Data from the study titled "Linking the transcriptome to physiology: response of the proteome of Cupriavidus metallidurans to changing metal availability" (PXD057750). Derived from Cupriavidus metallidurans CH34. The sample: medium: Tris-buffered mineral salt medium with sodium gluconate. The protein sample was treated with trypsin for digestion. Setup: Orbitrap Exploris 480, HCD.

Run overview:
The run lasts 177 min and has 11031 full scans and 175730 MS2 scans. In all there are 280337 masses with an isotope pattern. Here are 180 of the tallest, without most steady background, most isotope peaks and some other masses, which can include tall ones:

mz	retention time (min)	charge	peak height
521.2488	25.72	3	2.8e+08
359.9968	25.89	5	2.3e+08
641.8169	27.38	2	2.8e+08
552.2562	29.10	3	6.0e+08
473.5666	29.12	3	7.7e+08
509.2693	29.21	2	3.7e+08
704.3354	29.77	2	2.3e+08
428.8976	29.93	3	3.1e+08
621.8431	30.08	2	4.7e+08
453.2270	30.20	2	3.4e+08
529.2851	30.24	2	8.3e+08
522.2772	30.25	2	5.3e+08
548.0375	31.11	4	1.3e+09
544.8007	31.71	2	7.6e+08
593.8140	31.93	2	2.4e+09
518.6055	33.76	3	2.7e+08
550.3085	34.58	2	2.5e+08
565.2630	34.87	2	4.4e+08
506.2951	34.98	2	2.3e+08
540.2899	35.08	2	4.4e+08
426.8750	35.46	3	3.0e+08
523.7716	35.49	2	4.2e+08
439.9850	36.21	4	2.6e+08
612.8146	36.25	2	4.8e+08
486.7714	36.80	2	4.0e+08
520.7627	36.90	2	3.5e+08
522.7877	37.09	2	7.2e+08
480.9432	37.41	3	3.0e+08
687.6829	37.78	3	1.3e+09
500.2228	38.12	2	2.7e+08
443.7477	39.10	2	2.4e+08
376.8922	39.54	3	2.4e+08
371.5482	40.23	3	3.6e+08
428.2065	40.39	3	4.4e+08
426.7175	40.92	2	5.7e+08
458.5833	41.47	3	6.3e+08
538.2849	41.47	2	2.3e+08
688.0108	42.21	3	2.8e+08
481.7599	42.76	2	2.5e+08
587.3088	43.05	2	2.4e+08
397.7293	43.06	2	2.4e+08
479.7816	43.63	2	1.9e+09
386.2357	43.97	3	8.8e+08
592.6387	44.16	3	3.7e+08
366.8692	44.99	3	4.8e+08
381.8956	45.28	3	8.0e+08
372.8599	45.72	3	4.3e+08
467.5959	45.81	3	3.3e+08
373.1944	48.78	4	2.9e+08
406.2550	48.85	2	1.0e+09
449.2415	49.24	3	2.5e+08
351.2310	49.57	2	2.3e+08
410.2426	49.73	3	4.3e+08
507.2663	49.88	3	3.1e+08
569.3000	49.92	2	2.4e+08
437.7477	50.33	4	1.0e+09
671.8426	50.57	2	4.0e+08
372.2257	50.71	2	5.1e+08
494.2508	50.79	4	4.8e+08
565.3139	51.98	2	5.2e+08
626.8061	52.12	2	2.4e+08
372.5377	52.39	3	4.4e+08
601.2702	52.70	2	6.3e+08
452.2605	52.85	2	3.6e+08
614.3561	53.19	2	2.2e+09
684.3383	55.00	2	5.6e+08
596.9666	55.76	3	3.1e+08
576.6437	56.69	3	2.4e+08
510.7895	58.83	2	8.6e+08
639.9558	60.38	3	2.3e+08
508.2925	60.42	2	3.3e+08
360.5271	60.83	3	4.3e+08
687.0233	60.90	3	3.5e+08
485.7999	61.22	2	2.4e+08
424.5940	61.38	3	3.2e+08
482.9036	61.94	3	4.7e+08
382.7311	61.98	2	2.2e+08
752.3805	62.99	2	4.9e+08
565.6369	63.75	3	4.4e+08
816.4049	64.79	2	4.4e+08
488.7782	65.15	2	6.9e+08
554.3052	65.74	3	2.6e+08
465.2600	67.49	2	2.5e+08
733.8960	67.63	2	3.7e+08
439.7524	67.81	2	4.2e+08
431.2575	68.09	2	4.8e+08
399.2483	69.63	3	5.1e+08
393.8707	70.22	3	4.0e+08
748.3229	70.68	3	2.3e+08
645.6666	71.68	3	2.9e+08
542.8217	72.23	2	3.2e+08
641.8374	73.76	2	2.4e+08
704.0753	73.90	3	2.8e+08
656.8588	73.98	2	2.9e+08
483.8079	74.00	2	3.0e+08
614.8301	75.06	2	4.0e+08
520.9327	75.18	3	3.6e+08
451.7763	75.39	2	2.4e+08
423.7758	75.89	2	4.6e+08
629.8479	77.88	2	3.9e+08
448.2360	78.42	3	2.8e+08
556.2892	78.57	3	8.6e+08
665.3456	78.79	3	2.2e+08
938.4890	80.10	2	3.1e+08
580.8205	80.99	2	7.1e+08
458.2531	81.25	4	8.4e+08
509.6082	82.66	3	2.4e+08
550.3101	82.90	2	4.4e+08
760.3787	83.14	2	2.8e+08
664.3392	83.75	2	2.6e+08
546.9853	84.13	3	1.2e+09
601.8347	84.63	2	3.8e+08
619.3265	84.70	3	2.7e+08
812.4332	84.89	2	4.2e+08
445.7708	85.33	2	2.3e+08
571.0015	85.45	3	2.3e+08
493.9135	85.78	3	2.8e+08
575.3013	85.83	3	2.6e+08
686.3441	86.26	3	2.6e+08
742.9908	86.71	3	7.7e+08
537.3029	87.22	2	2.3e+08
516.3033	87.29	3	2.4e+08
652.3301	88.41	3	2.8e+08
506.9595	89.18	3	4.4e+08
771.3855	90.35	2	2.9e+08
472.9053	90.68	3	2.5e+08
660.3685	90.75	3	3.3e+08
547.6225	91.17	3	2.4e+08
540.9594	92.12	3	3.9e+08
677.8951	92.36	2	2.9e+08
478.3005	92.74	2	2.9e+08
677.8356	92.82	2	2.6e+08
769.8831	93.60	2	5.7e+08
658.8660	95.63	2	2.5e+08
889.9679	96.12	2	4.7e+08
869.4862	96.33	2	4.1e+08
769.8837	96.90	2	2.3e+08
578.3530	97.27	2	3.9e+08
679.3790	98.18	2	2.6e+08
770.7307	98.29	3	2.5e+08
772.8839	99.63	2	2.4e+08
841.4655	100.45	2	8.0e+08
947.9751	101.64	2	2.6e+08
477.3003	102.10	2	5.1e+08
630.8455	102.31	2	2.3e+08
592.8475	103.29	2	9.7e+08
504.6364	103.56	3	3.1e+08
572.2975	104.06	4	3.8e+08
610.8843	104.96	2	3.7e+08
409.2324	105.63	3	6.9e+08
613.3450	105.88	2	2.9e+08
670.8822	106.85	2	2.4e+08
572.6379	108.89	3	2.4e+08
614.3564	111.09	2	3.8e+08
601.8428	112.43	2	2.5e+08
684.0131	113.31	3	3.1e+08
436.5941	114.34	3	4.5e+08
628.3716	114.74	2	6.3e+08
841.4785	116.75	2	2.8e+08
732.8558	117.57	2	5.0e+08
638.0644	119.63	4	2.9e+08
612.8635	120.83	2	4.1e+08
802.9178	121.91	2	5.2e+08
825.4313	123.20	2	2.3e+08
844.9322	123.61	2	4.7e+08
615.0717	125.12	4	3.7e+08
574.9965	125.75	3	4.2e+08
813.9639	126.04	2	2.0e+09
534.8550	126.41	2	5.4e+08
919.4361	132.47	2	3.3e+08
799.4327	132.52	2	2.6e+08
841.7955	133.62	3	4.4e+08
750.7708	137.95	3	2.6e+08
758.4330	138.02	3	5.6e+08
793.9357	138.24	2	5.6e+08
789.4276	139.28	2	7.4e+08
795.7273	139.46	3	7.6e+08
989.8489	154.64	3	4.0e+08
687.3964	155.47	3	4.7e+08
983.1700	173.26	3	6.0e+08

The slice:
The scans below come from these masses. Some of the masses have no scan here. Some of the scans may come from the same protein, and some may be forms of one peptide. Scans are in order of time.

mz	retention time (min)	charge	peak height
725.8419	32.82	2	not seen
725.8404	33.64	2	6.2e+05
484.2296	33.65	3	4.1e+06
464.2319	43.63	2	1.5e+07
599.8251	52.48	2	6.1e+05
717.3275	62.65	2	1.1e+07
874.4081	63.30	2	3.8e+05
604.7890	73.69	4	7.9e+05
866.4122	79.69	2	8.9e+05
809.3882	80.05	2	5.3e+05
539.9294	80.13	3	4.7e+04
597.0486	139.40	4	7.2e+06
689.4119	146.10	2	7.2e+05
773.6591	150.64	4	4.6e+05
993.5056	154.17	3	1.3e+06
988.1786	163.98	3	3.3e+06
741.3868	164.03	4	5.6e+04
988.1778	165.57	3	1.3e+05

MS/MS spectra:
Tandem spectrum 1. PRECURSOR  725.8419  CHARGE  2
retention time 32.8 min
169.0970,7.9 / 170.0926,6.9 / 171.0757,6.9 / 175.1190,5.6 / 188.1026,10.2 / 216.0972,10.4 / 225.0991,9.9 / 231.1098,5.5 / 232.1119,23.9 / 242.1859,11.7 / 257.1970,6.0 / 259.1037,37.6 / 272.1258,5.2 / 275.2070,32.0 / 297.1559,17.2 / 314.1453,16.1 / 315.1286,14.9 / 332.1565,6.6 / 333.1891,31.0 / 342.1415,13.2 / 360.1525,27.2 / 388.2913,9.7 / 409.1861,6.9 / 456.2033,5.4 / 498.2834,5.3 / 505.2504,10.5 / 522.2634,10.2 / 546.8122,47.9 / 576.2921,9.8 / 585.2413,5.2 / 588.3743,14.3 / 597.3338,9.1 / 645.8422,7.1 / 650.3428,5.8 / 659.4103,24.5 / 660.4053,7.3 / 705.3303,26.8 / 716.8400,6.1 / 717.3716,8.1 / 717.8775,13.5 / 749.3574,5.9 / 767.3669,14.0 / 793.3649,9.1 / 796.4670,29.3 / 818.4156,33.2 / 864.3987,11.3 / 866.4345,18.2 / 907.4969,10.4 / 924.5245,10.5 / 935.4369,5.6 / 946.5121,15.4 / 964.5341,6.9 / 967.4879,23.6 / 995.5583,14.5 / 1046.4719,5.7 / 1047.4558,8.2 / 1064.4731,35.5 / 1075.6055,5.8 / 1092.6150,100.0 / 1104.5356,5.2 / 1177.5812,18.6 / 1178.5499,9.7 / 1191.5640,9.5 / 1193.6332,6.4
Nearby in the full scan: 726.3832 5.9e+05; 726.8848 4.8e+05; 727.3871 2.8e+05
Peak labels: y1 at 175.1190 | a2 at 232.1119 | y3 at 333.1891 | b5 at 585.2413 | precursor-H2O²⁺ at 716.8400 | y7-H2O at 749.3574 | y7 at 767.3669 | y8 at 866.4345 | y9 at 967.4879 | y10 at 1104.5356 | y11 at 1191.5640
Likeliest peptide: C(+57.02)VSHTVTFADGTR [confident]
Protein: Pyrimidine/purine nucleoside phosphorylase (ppnP, Q1LJA2)

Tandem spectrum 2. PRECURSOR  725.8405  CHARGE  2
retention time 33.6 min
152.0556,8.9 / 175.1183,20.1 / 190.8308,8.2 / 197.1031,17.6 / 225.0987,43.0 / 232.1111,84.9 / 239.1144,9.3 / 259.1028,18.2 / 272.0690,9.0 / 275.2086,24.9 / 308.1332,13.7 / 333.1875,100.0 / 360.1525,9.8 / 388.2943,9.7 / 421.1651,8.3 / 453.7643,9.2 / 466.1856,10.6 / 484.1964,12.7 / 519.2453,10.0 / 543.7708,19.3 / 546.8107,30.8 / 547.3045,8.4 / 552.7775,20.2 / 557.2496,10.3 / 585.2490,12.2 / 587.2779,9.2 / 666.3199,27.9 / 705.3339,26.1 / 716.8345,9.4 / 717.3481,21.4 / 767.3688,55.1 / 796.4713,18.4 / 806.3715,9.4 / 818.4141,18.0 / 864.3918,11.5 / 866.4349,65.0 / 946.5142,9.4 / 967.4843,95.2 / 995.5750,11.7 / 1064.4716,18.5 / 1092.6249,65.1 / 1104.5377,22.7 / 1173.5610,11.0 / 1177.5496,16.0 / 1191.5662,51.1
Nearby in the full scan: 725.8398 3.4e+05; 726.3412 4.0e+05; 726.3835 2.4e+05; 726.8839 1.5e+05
Same precursor as scan 1. Shared peaks include that scan's b5, y1, y3, y7, y8, y9, y10 and y11.
Peak labels: y1 at 175.1183 | internal SH-CO at 197.1031 | internal SH at 225.0987 | a2 at 232.1111 | internal HT at 239.1144 | y3 at 333.1875 | b4-H2O at 466.1856 | b4 at 484.1964 | y5 at 519.2453 | y10-H2O²⁺ at 543.7708 | y10²⁺ at 552.7775 | a5 at 557.2496 | b5 at 585.2490 | y11-H2O²⁺ at 587.2779 | y6 at 666.3199 | precursor-H2O²⁺ at 716.8345 | y7 at 767.3688 | y8 at 866.4349 | y9 at 967.4843 | y10 at 1104.5377 | y11-H2O at 1173.5610 | y11 at 1191.5662
Likeliest peptide: C(+57.02)VSHTVTFADGTR [confident]
Protein: Pyrimidine/purine nucleoside phosphorylase (ppnP, Q1LJA2)

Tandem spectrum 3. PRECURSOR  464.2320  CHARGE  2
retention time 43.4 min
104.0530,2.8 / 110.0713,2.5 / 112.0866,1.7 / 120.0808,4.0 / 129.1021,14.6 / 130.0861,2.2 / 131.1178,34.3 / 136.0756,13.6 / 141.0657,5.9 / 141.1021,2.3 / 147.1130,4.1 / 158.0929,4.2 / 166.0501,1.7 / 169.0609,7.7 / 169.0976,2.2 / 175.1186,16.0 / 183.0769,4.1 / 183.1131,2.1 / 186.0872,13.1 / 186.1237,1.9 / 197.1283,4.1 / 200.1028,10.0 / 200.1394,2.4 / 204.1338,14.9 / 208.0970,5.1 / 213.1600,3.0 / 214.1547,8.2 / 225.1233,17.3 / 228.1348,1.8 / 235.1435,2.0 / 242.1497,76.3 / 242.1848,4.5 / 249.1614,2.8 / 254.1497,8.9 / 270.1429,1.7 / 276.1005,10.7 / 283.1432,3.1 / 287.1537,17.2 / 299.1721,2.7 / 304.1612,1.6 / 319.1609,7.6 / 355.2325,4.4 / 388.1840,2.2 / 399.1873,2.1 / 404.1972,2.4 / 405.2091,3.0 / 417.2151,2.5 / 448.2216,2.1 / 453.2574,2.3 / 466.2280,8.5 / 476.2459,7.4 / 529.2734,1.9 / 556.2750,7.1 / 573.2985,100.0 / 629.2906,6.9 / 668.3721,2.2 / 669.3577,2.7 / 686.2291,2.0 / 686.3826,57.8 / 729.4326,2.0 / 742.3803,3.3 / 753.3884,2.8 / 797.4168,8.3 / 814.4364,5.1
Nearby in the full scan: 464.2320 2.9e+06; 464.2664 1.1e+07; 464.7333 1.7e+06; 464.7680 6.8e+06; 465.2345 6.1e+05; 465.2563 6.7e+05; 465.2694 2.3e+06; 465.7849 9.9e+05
Peak labels: imm. F at 120.0808 | y1-H2O at 129.1021 | y1-NH3 at 130.0861 | imm. Y at 136.0756 | y1 at 147.1130 | a2 at 158.0929 | b2-NH3 at 169.0609 | b2 at 186.0872 | y2-H2O at 186.1237 | y2 at 204.1338 | b3 at 299.1721 | y3 at 319.1609 | y4-H2O at 448.2216 | y4 at 466.2280 | y5 at 629.2906 | y6 at 742.3803
Likeliest peptide: ANLYFDGK [confident]
Protein: Pyrimidine/purine nucleoside phosphorylase (ppnP, Q1LJA2)

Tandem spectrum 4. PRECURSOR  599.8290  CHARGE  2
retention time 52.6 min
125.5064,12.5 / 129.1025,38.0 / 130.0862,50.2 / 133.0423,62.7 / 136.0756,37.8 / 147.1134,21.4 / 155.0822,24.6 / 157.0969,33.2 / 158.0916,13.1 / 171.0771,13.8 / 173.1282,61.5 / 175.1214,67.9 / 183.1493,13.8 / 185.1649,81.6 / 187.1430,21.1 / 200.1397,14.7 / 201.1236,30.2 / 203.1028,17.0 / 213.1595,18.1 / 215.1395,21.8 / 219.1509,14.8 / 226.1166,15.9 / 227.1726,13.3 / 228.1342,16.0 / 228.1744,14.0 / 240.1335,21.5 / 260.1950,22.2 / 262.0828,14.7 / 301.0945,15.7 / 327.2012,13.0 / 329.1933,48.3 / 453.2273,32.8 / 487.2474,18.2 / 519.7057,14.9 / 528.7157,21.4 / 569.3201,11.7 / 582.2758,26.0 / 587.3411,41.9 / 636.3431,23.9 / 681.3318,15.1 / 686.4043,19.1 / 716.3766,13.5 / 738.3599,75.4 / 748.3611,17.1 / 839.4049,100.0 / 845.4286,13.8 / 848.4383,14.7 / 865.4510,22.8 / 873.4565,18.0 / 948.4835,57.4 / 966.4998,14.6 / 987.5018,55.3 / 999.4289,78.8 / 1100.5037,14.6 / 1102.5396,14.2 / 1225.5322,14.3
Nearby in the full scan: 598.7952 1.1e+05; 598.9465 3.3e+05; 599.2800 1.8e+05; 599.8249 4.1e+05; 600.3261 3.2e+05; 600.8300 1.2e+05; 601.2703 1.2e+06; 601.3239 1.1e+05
Peak labels: none made
Likeliest peptide: no reliable match

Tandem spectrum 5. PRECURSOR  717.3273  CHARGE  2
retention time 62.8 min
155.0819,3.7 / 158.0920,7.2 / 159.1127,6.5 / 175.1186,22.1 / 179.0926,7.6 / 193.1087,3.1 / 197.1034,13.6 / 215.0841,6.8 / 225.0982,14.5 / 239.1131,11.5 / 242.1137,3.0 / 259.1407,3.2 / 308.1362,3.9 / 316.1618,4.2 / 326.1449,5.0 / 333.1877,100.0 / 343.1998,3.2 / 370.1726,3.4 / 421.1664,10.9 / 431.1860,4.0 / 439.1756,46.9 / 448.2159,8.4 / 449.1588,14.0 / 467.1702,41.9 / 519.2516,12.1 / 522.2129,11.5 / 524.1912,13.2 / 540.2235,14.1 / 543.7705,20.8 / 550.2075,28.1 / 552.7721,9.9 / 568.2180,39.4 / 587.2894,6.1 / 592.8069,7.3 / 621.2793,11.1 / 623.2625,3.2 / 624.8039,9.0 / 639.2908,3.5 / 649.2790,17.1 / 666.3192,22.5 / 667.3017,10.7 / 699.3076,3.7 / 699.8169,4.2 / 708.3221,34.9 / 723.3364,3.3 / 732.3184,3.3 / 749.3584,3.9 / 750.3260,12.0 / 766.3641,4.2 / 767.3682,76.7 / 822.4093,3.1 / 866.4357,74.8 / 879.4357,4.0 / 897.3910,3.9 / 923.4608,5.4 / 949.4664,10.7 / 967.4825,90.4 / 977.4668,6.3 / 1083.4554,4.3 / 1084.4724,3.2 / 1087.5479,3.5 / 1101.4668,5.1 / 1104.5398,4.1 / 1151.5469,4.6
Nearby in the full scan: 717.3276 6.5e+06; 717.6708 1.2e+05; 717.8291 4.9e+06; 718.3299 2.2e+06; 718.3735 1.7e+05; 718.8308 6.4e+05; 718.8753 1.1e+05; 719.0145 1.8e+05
Against scan 2, the neutral mass is about 17.03 Da lighter. The peaks in common include scan 2's y3, y5, y6, y7, y8, y9, y10 and y10²⁺. Moved by the same mass: that scan's b4 to 467.1702, b5 to 568.2180.
Peak labels: y1-NH3 at 158.0920 | y1 at 175.1186 | internal SH-CO at 197.1034 | a2 at 215.0841 | internal SH at 225.0982 | internal HT at 239.1131 | y2-NH3 at 259.1407 | internal SHT-H2O at 308.1362 | y3-NH3 at 316.1618 | internal SHT at 326.1449 | y3 at 333.1877 | y4-NH3 at 431.1860 | a4 at 439.1756 | y4 at 448.2159 | b4-H2O at 449.1588 | b4 at 467.1702 | y5 at 519.2516 | a5 at 540.2235 | y10-H2O²⁺ at 543.7705 | b5-H2O at 550.2075 | y10²⁺ at 552.7721 | b5 at 568.2180 | y11-H2O²⁺ at 587.2894 | b6-H2O at 649.2790 | y6 at 666.3192 | precursor-H2O²⁺ at 708.3221 | y7-H2O at 749.3584 | b7-H2O at 750.3260 | y7 at 767.3682 | y8 at 866.4357 | b8-H2O at 897.3910 | y9-H2O at 949.4664 | y9 at 967.4825 | b10-H2O at 1083.4554 | b10 at 1101.4668 | y10 at 1104.5398
Likeliest peptide: C(+39.99)VSHTVTFADGTR [leaning]
Protein: Pyrimidine/purine nucleoside phosphorylase (ppnP, Q1LJA2), if the peptide is right

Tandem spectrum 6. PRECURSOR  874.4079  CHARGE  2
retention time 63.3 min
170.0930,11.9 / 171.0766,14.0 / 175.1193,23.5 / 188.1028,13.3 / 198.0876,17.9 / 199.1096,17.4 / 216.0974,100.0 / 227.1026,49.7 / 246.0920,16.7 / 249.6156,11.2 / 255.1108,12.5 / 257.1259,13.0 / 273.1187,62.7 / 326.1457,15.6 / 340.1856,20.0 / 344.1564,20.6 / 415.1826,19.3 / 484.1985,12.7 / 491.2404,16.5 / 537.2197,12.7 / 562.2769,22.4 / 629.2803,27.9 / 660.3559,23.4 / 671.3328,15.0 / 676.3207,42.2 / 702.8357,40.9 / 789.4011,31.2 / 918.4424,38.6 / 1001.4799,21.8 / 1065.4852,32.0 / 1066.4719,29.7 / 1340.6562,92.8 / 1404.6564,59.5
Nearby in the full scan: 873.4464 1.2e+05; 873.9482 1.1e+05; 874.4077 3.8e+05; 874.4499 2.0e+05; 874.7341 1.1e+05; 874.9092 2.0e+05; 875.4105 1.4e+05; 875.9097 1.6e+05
Peak labels: y1 at 175.1193 | a2 at 188.1028 | b2-H2O at 198.0876 | internal PE-CO at 199.1096 | b2 at 216.0974 | internal PE at 227.1026 | b3-H2O at 255.1108 | b3 at 273.1187 | b4-H2O at 326.1457 | internal PEI at 340.1856 | b4 at 344.1564 | y4 at 491.2404 | y5 at 562.2769 | y6 at 676.3207 | y12²⁺ at 702.8357 | y7 at 789.4011 | y8 at 918.4424 | y9-CH4SO at 1001.4799 | y9 at 1065.4852 | y12-CH4SO at 1340.6562 | y12 at 1404.6564
Likeliest peptide: NTGAPEIM(+15.99)EINAGVC(+57.02)R [confident]
Protein: Pyrimidine/purine nucleoside phosphorylase (ppnP, Q1LJA2)

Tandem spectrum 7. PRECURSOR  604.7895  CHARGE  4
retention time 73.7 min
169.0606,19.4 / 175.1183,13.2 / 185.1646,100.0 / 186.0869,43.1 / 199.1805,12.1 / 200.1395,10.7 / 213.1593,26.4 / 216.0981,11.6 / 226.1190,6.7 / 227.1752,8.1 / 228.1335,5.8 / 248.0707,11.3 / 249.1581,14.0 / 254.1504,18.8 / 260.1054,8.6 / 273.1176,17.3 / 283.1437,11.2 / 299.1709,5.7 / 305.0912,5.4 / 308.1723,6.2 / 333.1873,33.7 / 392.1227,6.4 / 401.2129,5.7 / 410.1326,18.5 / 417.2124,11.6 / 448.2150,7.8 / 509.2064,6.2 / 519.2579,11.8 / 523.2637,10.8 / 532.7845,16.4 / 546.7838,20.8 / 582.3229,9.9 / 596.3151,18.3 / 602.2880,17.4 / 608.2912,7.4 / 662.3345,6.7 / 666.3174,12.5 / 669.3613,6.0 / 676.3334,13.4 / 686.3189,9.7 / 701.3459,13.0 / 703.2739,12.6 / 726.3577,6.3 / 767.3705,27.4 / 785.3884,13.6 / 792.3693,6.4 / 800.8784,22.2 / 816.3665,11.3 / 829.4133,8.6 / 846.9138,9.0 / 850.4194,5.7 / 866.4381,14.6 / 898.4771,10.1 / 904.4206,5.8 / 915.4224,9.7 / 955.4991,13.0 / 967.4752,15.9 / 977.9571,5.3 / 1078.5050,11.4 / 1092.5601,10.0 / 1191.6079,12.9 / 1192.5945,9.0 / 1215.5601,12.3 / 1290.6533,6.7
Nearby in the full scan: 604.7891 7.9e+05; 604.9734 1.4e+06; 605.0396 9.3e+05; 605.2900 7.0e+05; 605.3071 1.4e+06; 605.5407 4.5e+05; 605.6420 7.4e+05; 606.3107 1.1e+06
Relative to scan 1, the neutral mass is about 965.46 Da heavier. Shared peaks include scan 1's y1, y3, y7, y8 and y9.
Peak labels: b2-NH3 at 169.0606 | y1 at 175.1183 | b2 at 186.0869 | y4-NH3²⁺ at 216.0981 | b3 at 299.1709 | y3 at 333.1873 | y4 at 448.2150 | y5 at 519.2579 | y6 at 666.3174 | y7 at 767.3705 | y15²⁺ at 846.9138 | y8 at 866.4381 | y16²⁺ at 904.4206 | y9 at 967.4752 | y17²⁺ at 977.9571 | y12 at 1290.6533
Likeliest peptide: ANLYFDGK(+57.02)C(+57.02)VSHTVTFADGTR [tentative]; or ANLYFDGKC(+57.02)VSH(+57.02)TVTFADGTR [doubtful]
The peaks do not settle the modification site.
Protein: Pyrimidine/purine nucleoside phosphorylase (ppnP, Q1LJA2), if the peptide is right

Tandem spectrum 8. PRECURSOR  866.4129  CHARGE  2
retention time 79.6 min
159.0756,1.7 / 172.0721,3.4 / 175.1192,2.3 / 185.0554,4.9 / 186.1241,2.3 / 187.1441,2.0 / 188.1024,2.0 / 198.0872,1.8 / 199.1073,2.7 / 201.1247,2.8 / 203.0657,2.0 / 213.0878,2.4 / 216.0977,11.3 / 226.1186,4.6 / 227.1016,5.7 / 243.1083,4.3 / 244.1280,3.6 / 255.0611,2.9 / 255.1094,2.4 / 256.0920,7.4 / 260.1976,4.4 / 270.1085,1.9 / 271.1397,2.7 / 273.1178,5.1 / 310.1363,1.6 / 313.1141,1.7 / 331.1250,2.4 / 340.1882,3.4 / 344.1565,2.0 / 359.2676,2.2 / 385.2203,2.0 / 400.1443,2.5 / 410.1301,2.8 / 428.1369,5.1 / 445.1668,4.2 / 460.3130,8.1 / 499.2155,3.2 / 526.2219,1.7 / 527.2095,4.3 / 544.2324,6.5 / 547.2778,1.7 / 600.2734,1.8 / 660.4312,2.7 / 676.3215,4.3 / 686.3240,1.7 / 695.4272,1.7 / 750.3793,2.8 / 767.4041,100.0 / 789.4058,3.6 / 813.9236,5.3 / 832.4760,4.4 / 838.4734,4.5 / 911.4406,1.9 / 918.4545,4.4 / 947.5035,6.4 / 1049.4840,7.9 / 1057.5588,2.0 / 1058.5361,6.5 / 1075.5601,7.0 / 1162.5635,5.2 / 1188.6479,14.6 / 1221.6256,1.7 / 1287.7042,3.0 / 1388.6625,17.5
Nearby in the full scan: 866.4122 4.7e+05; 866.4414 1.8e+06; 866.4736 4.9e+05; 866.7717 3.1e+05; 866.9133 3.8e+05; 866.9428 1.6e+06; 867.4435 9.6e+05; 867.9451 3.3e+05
Relative to scan 6, this peptide measures about 15.99 Da lighter. Shared peaks include scan 6's b2, b3, b4, y1, y6, y7 and y8. Moved by the same mass: that scan's y9 to 1049.4840, y12 to 1388.6625.
Peak labels: y1 at 175.1192 | a2 at 188.1024 | b2-H2O at 198.0872 | b2 at 216.0977 | internal GAP at 226.1186 | internal NAG at 243.1083 | b3-H2O at 255.1094 | b3-NH3 at 256.0920 | b3 at 273.1178 | internal PEI at 340.1882 | b4 at 344.1565 | internal PEIME at 600.2734 | y6 at 676.3215 | y12-NH3²⁺ at 686.3240 | y7 at 789.4058 | y8 at 918.4545 | y9 at 1049.4840 | y10 at 1162.5635 | y12 at 1388.6625
Likeliest peptide: NTGAPEIMEINAGVC(+57.02)R [confident]
Protein: Pyrimidine/purine nucleoside phosphorylase (ppnP, Q1LJA2)

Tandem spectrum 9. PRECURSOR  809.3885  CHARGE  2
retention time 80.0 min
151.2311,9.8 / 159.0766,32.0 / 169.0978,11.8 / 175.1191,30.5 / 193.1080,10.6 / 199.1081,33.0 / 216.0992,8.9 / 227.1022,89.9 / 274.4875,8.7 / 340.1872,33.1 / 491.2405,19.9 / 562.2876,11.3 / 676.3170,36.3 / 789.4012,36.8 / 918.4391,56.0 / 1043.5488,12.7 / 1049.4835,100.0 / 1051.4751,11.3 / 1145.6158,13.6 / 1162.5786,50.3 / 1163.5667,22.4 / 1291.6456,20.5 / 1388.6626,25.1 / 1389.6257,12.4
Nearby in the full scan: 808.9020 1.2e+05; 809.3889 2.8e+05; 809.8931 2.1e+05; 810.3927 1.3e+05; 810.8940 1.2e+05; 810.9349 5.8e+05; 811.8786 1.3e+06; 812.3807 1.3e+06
Compared with scan 8, the neutral mass is about 114.05 Da lighter. Shared peaks include scan 8's y1, y6, y7, y8, y9, y10 and y12.
Peak labels: b2 at 159.0766 | internal AP at 169.0978 | y1 at 175.1191 | internal PE-CO at 199.1081 | internal PE at 227.1022 | internal PEI at 340.1872 | y4 at 491.2405 | y6 at 676.3170 | y7 at 789.4012 | y8 at 918.4391 | y9 at 1049.4835 | y10 at 1162.5786 | y12 at 1388.6626
Likeliest peptide: TGAPEIMEINAGVC(+57.02)R [confident]
Protein: Pyrimidine/purine nucleoside phosphorylase (ppnP, Q1LJA2)

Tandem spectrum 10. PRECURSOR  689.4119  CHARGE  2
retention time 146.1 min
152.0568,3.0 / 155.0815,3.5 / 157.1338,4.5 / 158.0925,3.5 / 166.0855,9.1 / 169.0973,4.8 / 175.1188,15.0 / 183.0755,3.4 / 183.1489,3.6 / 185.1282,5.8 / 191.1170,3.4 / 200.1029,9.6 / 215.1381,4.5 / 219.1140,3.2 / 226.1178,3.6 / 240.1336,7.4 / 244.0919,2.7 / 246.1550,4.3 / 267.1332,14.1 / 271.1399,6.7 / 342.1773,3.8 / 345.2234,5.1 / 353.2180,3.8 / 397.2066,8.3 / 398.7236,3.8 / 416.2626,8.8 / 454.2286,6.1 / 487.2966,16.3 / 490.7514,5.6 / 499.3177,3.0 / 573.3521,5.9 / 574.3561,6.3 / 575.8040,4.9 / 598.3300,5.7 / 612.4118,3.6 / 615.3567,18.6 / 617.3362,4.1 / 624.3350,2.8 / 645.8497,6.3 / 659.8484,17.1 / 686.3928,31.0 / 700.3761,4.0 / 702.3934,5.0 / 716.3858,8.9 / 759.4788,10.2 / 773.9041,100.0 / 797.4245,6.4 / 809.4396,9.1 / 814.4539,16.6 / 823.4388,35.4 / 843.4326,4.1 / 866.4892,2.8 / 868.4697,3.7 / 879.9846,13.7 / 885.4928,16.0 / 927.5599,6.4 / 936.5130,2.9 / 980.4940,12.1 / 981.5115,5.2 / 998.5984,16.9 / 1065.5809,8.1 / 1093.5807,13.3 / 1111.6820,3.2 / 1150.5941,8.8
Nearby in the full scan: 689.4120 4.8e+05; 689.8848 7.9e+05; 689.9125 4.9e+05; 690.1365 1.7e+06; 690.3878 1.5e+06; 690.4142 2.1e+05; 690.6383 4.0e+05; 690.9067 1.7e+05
Peak labels: y1 at 166.0855 | y2 at 267.1332 | b5 at 499.3177 | b6 at 612.4118 | b7 at 759.4788 | b9 at 927.5599 | b10 at 998.5984 | b11 at 1111.6820
Likeliest peptide: KTLGVIFPAALTF [fairly confident]
Protein: Pyrimidine/purine nucleoside phosphorylase (ppnP, Q1LJA2)

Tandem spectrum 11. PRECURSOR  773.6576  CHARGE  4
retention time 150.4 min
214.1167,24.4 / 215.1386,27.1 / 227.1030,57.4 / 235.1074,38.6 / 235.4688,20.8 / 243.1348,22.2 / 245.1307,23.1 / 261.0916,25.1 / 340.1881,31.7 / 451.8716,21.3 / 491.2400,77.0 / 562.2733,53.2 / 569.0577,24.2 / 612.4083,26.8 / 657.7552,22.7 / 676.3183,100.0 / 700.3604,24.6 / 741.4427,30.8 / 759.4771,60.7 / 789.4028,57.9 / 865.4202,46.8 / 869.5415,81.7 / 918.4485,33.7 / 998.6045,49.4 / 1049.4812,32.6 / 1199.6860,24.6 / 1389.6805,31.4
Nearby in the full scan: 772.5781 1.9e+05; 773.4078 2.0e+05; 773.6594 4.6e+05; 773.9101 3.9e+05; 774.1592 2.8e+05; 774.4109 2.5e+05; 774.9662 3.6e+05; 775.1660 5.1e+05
Peak labels: internal TL at 215.1386 | internal PE at 227.1030 | internal EI at 243.1348 | internal FP at 245.1307 | internal ME at 261.0916 | internal PEI at 340.1881 | y4 at 491.2400 | y5 at 562.2733 | b6 at 612.4083 | y6 at 676.3183 | b7 at 759.4771 | y7 at 789.4028 | y8 at 918.4485 | b10 at 998.6045 | y9 at 1049.4812
Likeliest peptide: KTLGVIFPAALTFNTGAPEIMEINAGVC(+57.02)R as its M+1 isotope [fairly confident]
Protein: Pyrimidine/purine nucleoside phosphorylase (ppnP, Q1LJA2)

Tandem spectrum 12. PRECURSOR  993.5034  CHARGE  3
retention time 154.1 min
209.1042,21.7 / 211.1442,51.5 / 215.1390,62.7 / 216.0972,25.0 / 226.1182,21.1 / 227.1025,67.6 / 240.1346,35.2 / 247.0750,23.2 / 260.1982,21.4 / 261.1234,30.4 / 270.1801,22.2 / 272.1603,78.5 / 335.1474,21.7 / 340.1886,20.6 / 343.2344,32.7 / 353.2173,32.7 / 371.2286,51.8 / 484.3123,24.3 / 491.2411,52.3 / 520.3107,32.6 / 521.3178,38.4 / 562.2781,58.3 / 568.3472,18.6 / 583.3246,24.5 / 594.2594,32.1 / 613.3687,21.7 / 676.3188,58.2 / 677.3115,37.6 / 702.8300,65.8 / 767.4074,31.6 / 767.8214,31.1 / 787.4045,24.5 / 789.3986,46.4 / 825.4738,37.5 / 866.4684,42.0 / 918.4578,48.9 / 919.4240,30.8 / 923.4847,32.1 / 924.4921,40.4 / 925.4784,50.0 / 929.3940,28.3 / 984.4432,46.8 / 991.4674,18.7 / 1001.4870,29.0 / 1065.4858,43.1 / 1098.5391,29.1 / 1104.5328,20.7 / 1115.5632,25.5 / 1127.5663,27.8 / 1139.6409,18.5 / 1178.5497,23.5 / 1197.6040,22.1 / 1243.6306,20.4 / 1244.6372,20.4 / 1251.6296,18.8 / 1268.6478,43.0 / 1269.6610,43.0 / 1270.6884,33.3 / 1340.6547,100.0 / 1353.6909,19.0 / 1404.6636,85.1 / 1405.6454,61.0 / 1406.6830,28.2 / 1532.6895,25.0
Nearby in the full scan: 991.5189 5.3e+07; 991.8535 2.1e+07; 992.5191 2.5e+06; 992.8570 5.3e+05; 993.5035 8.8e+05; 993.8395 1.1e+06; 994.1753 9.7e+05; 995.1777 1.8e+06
Relative to scan 6, this peptide measures about 1230.69 Da heavier. The peaks in common include that scan's y4, y5, y6, y7, y8, y9, y12 and y12²⁺.
Peak labels: b2 at 215.1390 | internal GAP at 226.1182 | internal PAA at 240.1346 | internal LGV at 270.1801 | b3 at 272.1603 | y2 at 335.1474 | internal PEI at 340.1886 | a4 at 343.2344 | b4-H2O at 353.2173 | b4 at 371.2286 | b5 at 484.3123 | y4 at 491.2411 | y5 at 562.2781 | b6-H2O at 613.3687 | y6 at 676.3188 | y12²⁺ at 702.8300 | y7 at 789.3986 | y8 at 918.4578 | y9-CH4SO at 1001.4870 | y9 at 1065.4858 | y10 at 1178.5497 | y12-CH4SO at 1340.6547 | y12 at 1404.6636 | y14 at 1532.6895
Likeliest peptide: TLGVIFPAALTFNTGAPEIM(+15.99)EINAGVC(+57.02)R [fairly confident]
Protein: Pyrimidine/purine nucleoside phosphorylase (ppnP, Q1LJA2)

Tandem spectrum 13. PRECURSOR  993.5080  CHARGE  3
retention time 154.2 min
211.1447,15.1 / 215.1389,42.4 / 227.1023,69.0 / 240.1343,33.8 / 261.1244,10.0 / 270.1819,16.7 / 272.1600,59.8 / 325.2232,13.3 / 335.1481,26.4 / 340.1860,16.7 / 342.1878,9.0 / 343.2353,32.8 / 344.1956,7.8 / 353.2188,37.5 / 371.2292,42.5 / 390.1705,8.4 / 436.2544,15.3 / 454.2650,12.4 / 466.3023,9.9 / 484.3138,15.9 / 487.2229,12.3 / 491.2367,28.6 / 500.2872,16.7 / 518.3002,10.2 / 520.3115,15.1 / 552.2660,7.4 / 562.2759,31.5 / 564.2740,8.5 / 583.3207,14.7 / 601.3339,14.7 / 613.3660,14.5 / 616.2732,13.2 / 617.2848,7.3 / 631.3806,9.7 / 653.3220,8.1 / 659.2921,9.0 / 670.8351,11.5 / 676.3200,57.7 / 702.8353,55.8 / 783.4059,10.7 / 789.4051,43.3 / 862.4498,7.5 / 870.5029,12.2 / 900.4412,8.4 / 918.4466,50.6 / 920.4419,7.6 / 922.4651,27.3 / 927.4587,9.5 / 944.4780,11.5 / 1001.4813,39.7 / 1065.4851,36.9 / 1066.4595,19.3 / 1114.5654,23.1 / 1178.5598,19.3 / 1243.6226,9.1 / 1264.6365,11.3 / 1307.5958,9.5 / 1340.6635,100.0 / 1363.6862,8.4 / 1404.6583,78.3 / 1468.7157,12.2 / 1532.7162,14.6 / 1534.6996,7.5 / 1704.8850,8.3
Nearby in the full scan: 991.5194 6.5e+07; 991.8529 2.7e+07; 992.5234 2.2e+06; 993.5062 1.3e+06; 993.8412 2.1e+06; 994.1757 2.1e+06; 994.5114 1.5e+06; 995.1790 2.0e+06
Same precursor as scan 12 and at about the same time. Shared peaks include that scan's y6, y7, y8, y9, y10, y12, y12²⁺ and y14.
Peak labels: b2 at 215.1389 | internal PE at 227.1023 | internal PAA at 240.1343 | internal IM(+15.99) at 261.1244 | internal LGV at 270.1819 | b3 at 272.1600 | y2 at 335.1481 | internal PEI at 340.1860 | a4 at 343.2353 | b4-H2O at 353.2188 | b4 at 371.2292 | internal EIM(+15.99) at 390.1705 | internal PAALT at 454.2650 | b5-H2O at 466.3023 | b5 at 484.3138 | internal PEIM(+15.99) at 487.2229 | y4 at 491.2367 | y5 at 562.2759 | internal PAALTF at 601.3339 | b6-H2O at 613.3660 | b6 at 631.3806 | y6-NH3 at 659.2921 | y12-CH4SO²⁺ at 670.8351 | y6 at 676.3200 | y12²⁺ at 702.8353 | y7 at 789.4051 | b9 at 870.5029 | y8-H2O at 900.4412 | y8 at 918.4466 | y9-CH4SO at 1001.4813 | y9 at 1065.4851 | y10-CH4SO at 1114.5654 | y10 at 1178.5598 | y11 at 1307.5958 | y12-CH4SO at 1340.6635 | y12 at 1404.6583 | y14-CH4SO at 1468.7157 | y14 at 1532.7162
Likeliest peptide: TLGVIFPAALTFNTGAPEIM(+15.99)EINAGVC(+57.02)R [confident]
Protein: Pyrimidine/purine nucleoside phosphorylase (ppnP, Q1LJA2)

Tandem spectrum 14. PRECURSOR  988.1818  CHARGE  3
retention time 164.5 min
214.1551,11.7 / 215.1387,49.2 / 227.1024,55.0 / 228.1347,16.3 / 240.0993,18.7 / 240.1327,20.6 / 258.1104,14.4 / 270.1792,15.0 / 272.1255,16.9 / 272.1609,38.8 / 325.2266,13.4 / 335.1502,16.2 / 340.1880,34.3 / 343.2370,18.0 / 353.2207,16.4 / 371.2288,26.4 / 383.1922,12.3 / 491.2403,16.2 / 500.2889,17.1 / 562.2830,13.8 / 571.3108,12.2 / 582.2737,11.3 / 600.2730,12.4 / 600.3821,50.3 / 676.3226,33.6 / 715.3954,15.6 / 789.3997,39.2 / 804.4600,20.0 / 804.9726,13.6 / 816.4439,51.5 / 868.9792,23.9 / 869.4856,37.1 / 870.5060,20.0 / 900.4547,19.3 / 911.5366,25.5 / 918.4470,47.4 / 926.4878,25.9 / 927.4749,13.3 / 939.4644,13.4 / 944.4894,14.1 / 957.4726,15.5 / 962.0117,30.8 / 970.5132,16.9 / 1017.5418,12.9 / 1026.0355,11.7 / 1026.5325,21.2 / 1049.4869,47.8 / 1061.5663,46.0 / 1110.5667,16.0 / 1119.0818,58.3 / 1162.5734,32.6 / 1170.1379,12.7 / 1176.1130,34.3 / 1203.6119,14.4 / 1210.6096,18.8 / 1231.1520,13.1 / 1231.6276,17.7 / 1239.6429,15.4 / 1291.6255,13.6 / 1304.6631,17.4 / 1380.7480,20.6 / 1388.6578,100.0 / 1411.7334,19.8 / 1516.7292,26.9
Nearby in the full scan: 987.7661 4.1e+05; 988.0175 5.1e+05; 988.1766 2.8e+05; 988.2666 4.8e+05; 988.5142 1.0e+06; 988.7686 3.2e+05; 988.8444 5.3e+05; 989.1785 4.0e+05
Compared with scan 12, the neutral mass is about 15.96 Da lighter. Recurring here: that scan's b3, b4, y2, y4, y5, y6, y7 and y8. Moved by the same mass: scan 12's y10 to 1162.5734, y14 to 1516.7292.
Peak labels: b2 at 215.1387 | internal AGV at 228.1347 | internal PAA at 240.1327 | internal LGV at 270.1792 | b3 at 272.1609 | y2 at 335.1502 | internal PEI at 340.1880 | a4 at 343.2370 | b4-H2O at 353.2207 | b4 at 371.2288 | y4 at 491.2403 | y5 at 562.2830 | internal PEIME at 600.2730 | y6 at 676.3226 | y7 at 789.3997 | b9 at 870.5060 | y8 at 918.4470 | y9 at 1049.4869 | y10 at 1162.5734 | y11 at 1291.6255 | y12 at 1388.6578 | y14 at 1516.7292
Likeliest peptide: TLGVIFPAALTFNTGAPEIMEINAGVC(+57.02)R [confident]
Protein: Pyrimidine/purine nucleoside phosphorylase (ppnP, Q1LJA2)

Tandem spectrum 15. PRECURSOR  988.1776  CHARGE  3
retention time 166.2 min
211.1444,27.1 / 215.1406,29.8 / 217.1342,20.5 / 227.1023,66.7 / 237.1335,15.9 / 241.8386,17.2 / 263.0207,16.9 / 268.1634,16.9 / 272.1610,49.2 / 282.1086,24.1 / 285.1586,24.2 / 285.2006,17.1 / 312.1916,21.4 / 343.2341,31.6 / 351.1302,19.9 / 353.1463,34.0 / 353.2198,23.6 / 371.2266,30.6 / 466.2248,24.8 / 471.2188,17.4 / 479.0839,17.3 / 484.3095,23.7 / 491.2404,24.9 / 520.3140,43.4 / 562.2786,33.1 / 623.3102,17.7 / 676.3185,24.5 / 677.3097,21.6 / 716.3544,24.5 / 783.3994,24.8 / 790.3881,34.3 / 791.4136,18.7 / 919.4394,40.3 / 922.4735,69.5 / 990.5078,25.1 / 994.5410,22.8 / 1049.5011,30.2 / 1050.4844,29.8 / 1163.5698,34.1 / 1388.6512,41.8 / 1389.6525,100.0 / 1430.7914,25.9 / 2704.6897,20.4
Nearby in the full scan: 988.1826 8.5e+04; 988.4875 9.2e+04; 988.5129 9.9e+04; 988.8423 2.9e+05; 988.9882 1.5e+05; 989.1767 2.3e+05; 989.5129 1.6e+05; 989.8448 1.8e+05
The same precursor as scan 14, but 2 min later. The peaks in common include scan 14's b2, b3, b4, y4, y5, y6, y9 and y12.
Peak labels: b2 at 215.1406 | b3 at 272.1610 | a4 at 343.2341 | b4-H2O at 353.2198 | b4 at 371.2266 | b5 at 484.3095 | y4 at 491.2404 | y5 at 562.2786 | y6 at 676.3185 | y9 at 1049.5011 | y12 at 1388.6512
Likeliest peptide: TLGVIFPAALTFNTGAPEIMEINAGVC(+57.02)R [fairly confident]
Protein: Pyrimidine/purine nucleoside phosphorylase (ppnP, Q1LJA2)

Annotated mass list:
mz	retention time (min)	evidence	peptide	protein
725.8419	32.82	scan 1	C(+57.02)VSHTVTFADGTR	ppnP
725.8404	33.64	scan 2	C(+57.02)VSHTVTFADGTR	ppnP
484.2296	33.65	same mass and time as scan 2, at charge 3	C(+57.02)VSHTVTFADGTR	ppnP
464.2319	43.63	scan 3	ANLYFDGK	ppnP
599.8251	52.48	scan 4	no label	-
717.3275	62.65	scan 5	C(+39.99)VSHTVTFADGTR (uncertain)	ppnP, if the peptide is right
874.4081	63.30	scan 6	NTGAPEIM(+15.99)EINAGVC(+57.02)R	ppnP
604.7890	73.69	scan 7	ANLYFDGK(+57.02)C(+57.02)VSHTVTFADGTR (uncertain)	ppnP, if the peptide is right
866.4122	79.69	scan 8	NTGAPEIMEINAGVC(+57.02)R	ppnP
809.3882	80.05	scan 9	TGAPEIMEINAGVC(+57.02)R	ppnP
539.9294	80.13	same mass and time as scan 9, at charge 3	TGAPEIMEINAGVC(+57.02)R	ppnP
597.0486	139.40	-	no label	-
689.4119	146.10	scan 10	KTLGVIFPAALTF	ppnP
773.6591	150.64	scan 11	KTLGVIFPAALTFNTGAPEIMEINAGVC(+57.02)R as its M+1 isotope	ppnP
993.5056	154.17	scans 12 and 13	TLGVIFPAALTFNTGAPEIM(+15.99)EINAGVC(+57.02)R	ppnP
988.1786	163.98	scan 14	TLGVIFPAALTFNTGAPEIMEINAGVC(+57.02)R	ppnP
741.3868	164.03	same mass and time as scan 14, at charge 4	TLGVIFPAALTFNTGAPEIMEINAGVC(+57.02)R	ppnP
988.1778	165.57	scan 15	TLGVIFPAALTFNTGAPEIMEINAGVC(+57.02)R	ppnP

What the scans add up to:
- Scans 1, 2, 3, 6, 8, 9, 10, 11, 12, 13, 14 and 15: 7 peptides of Pyrimidine/purine nucleoside phosphorylase (ppnP, Q1LJA2). These scans cover residues 13-62 of its 103 residues. Scans 5 and 7 may belong here too.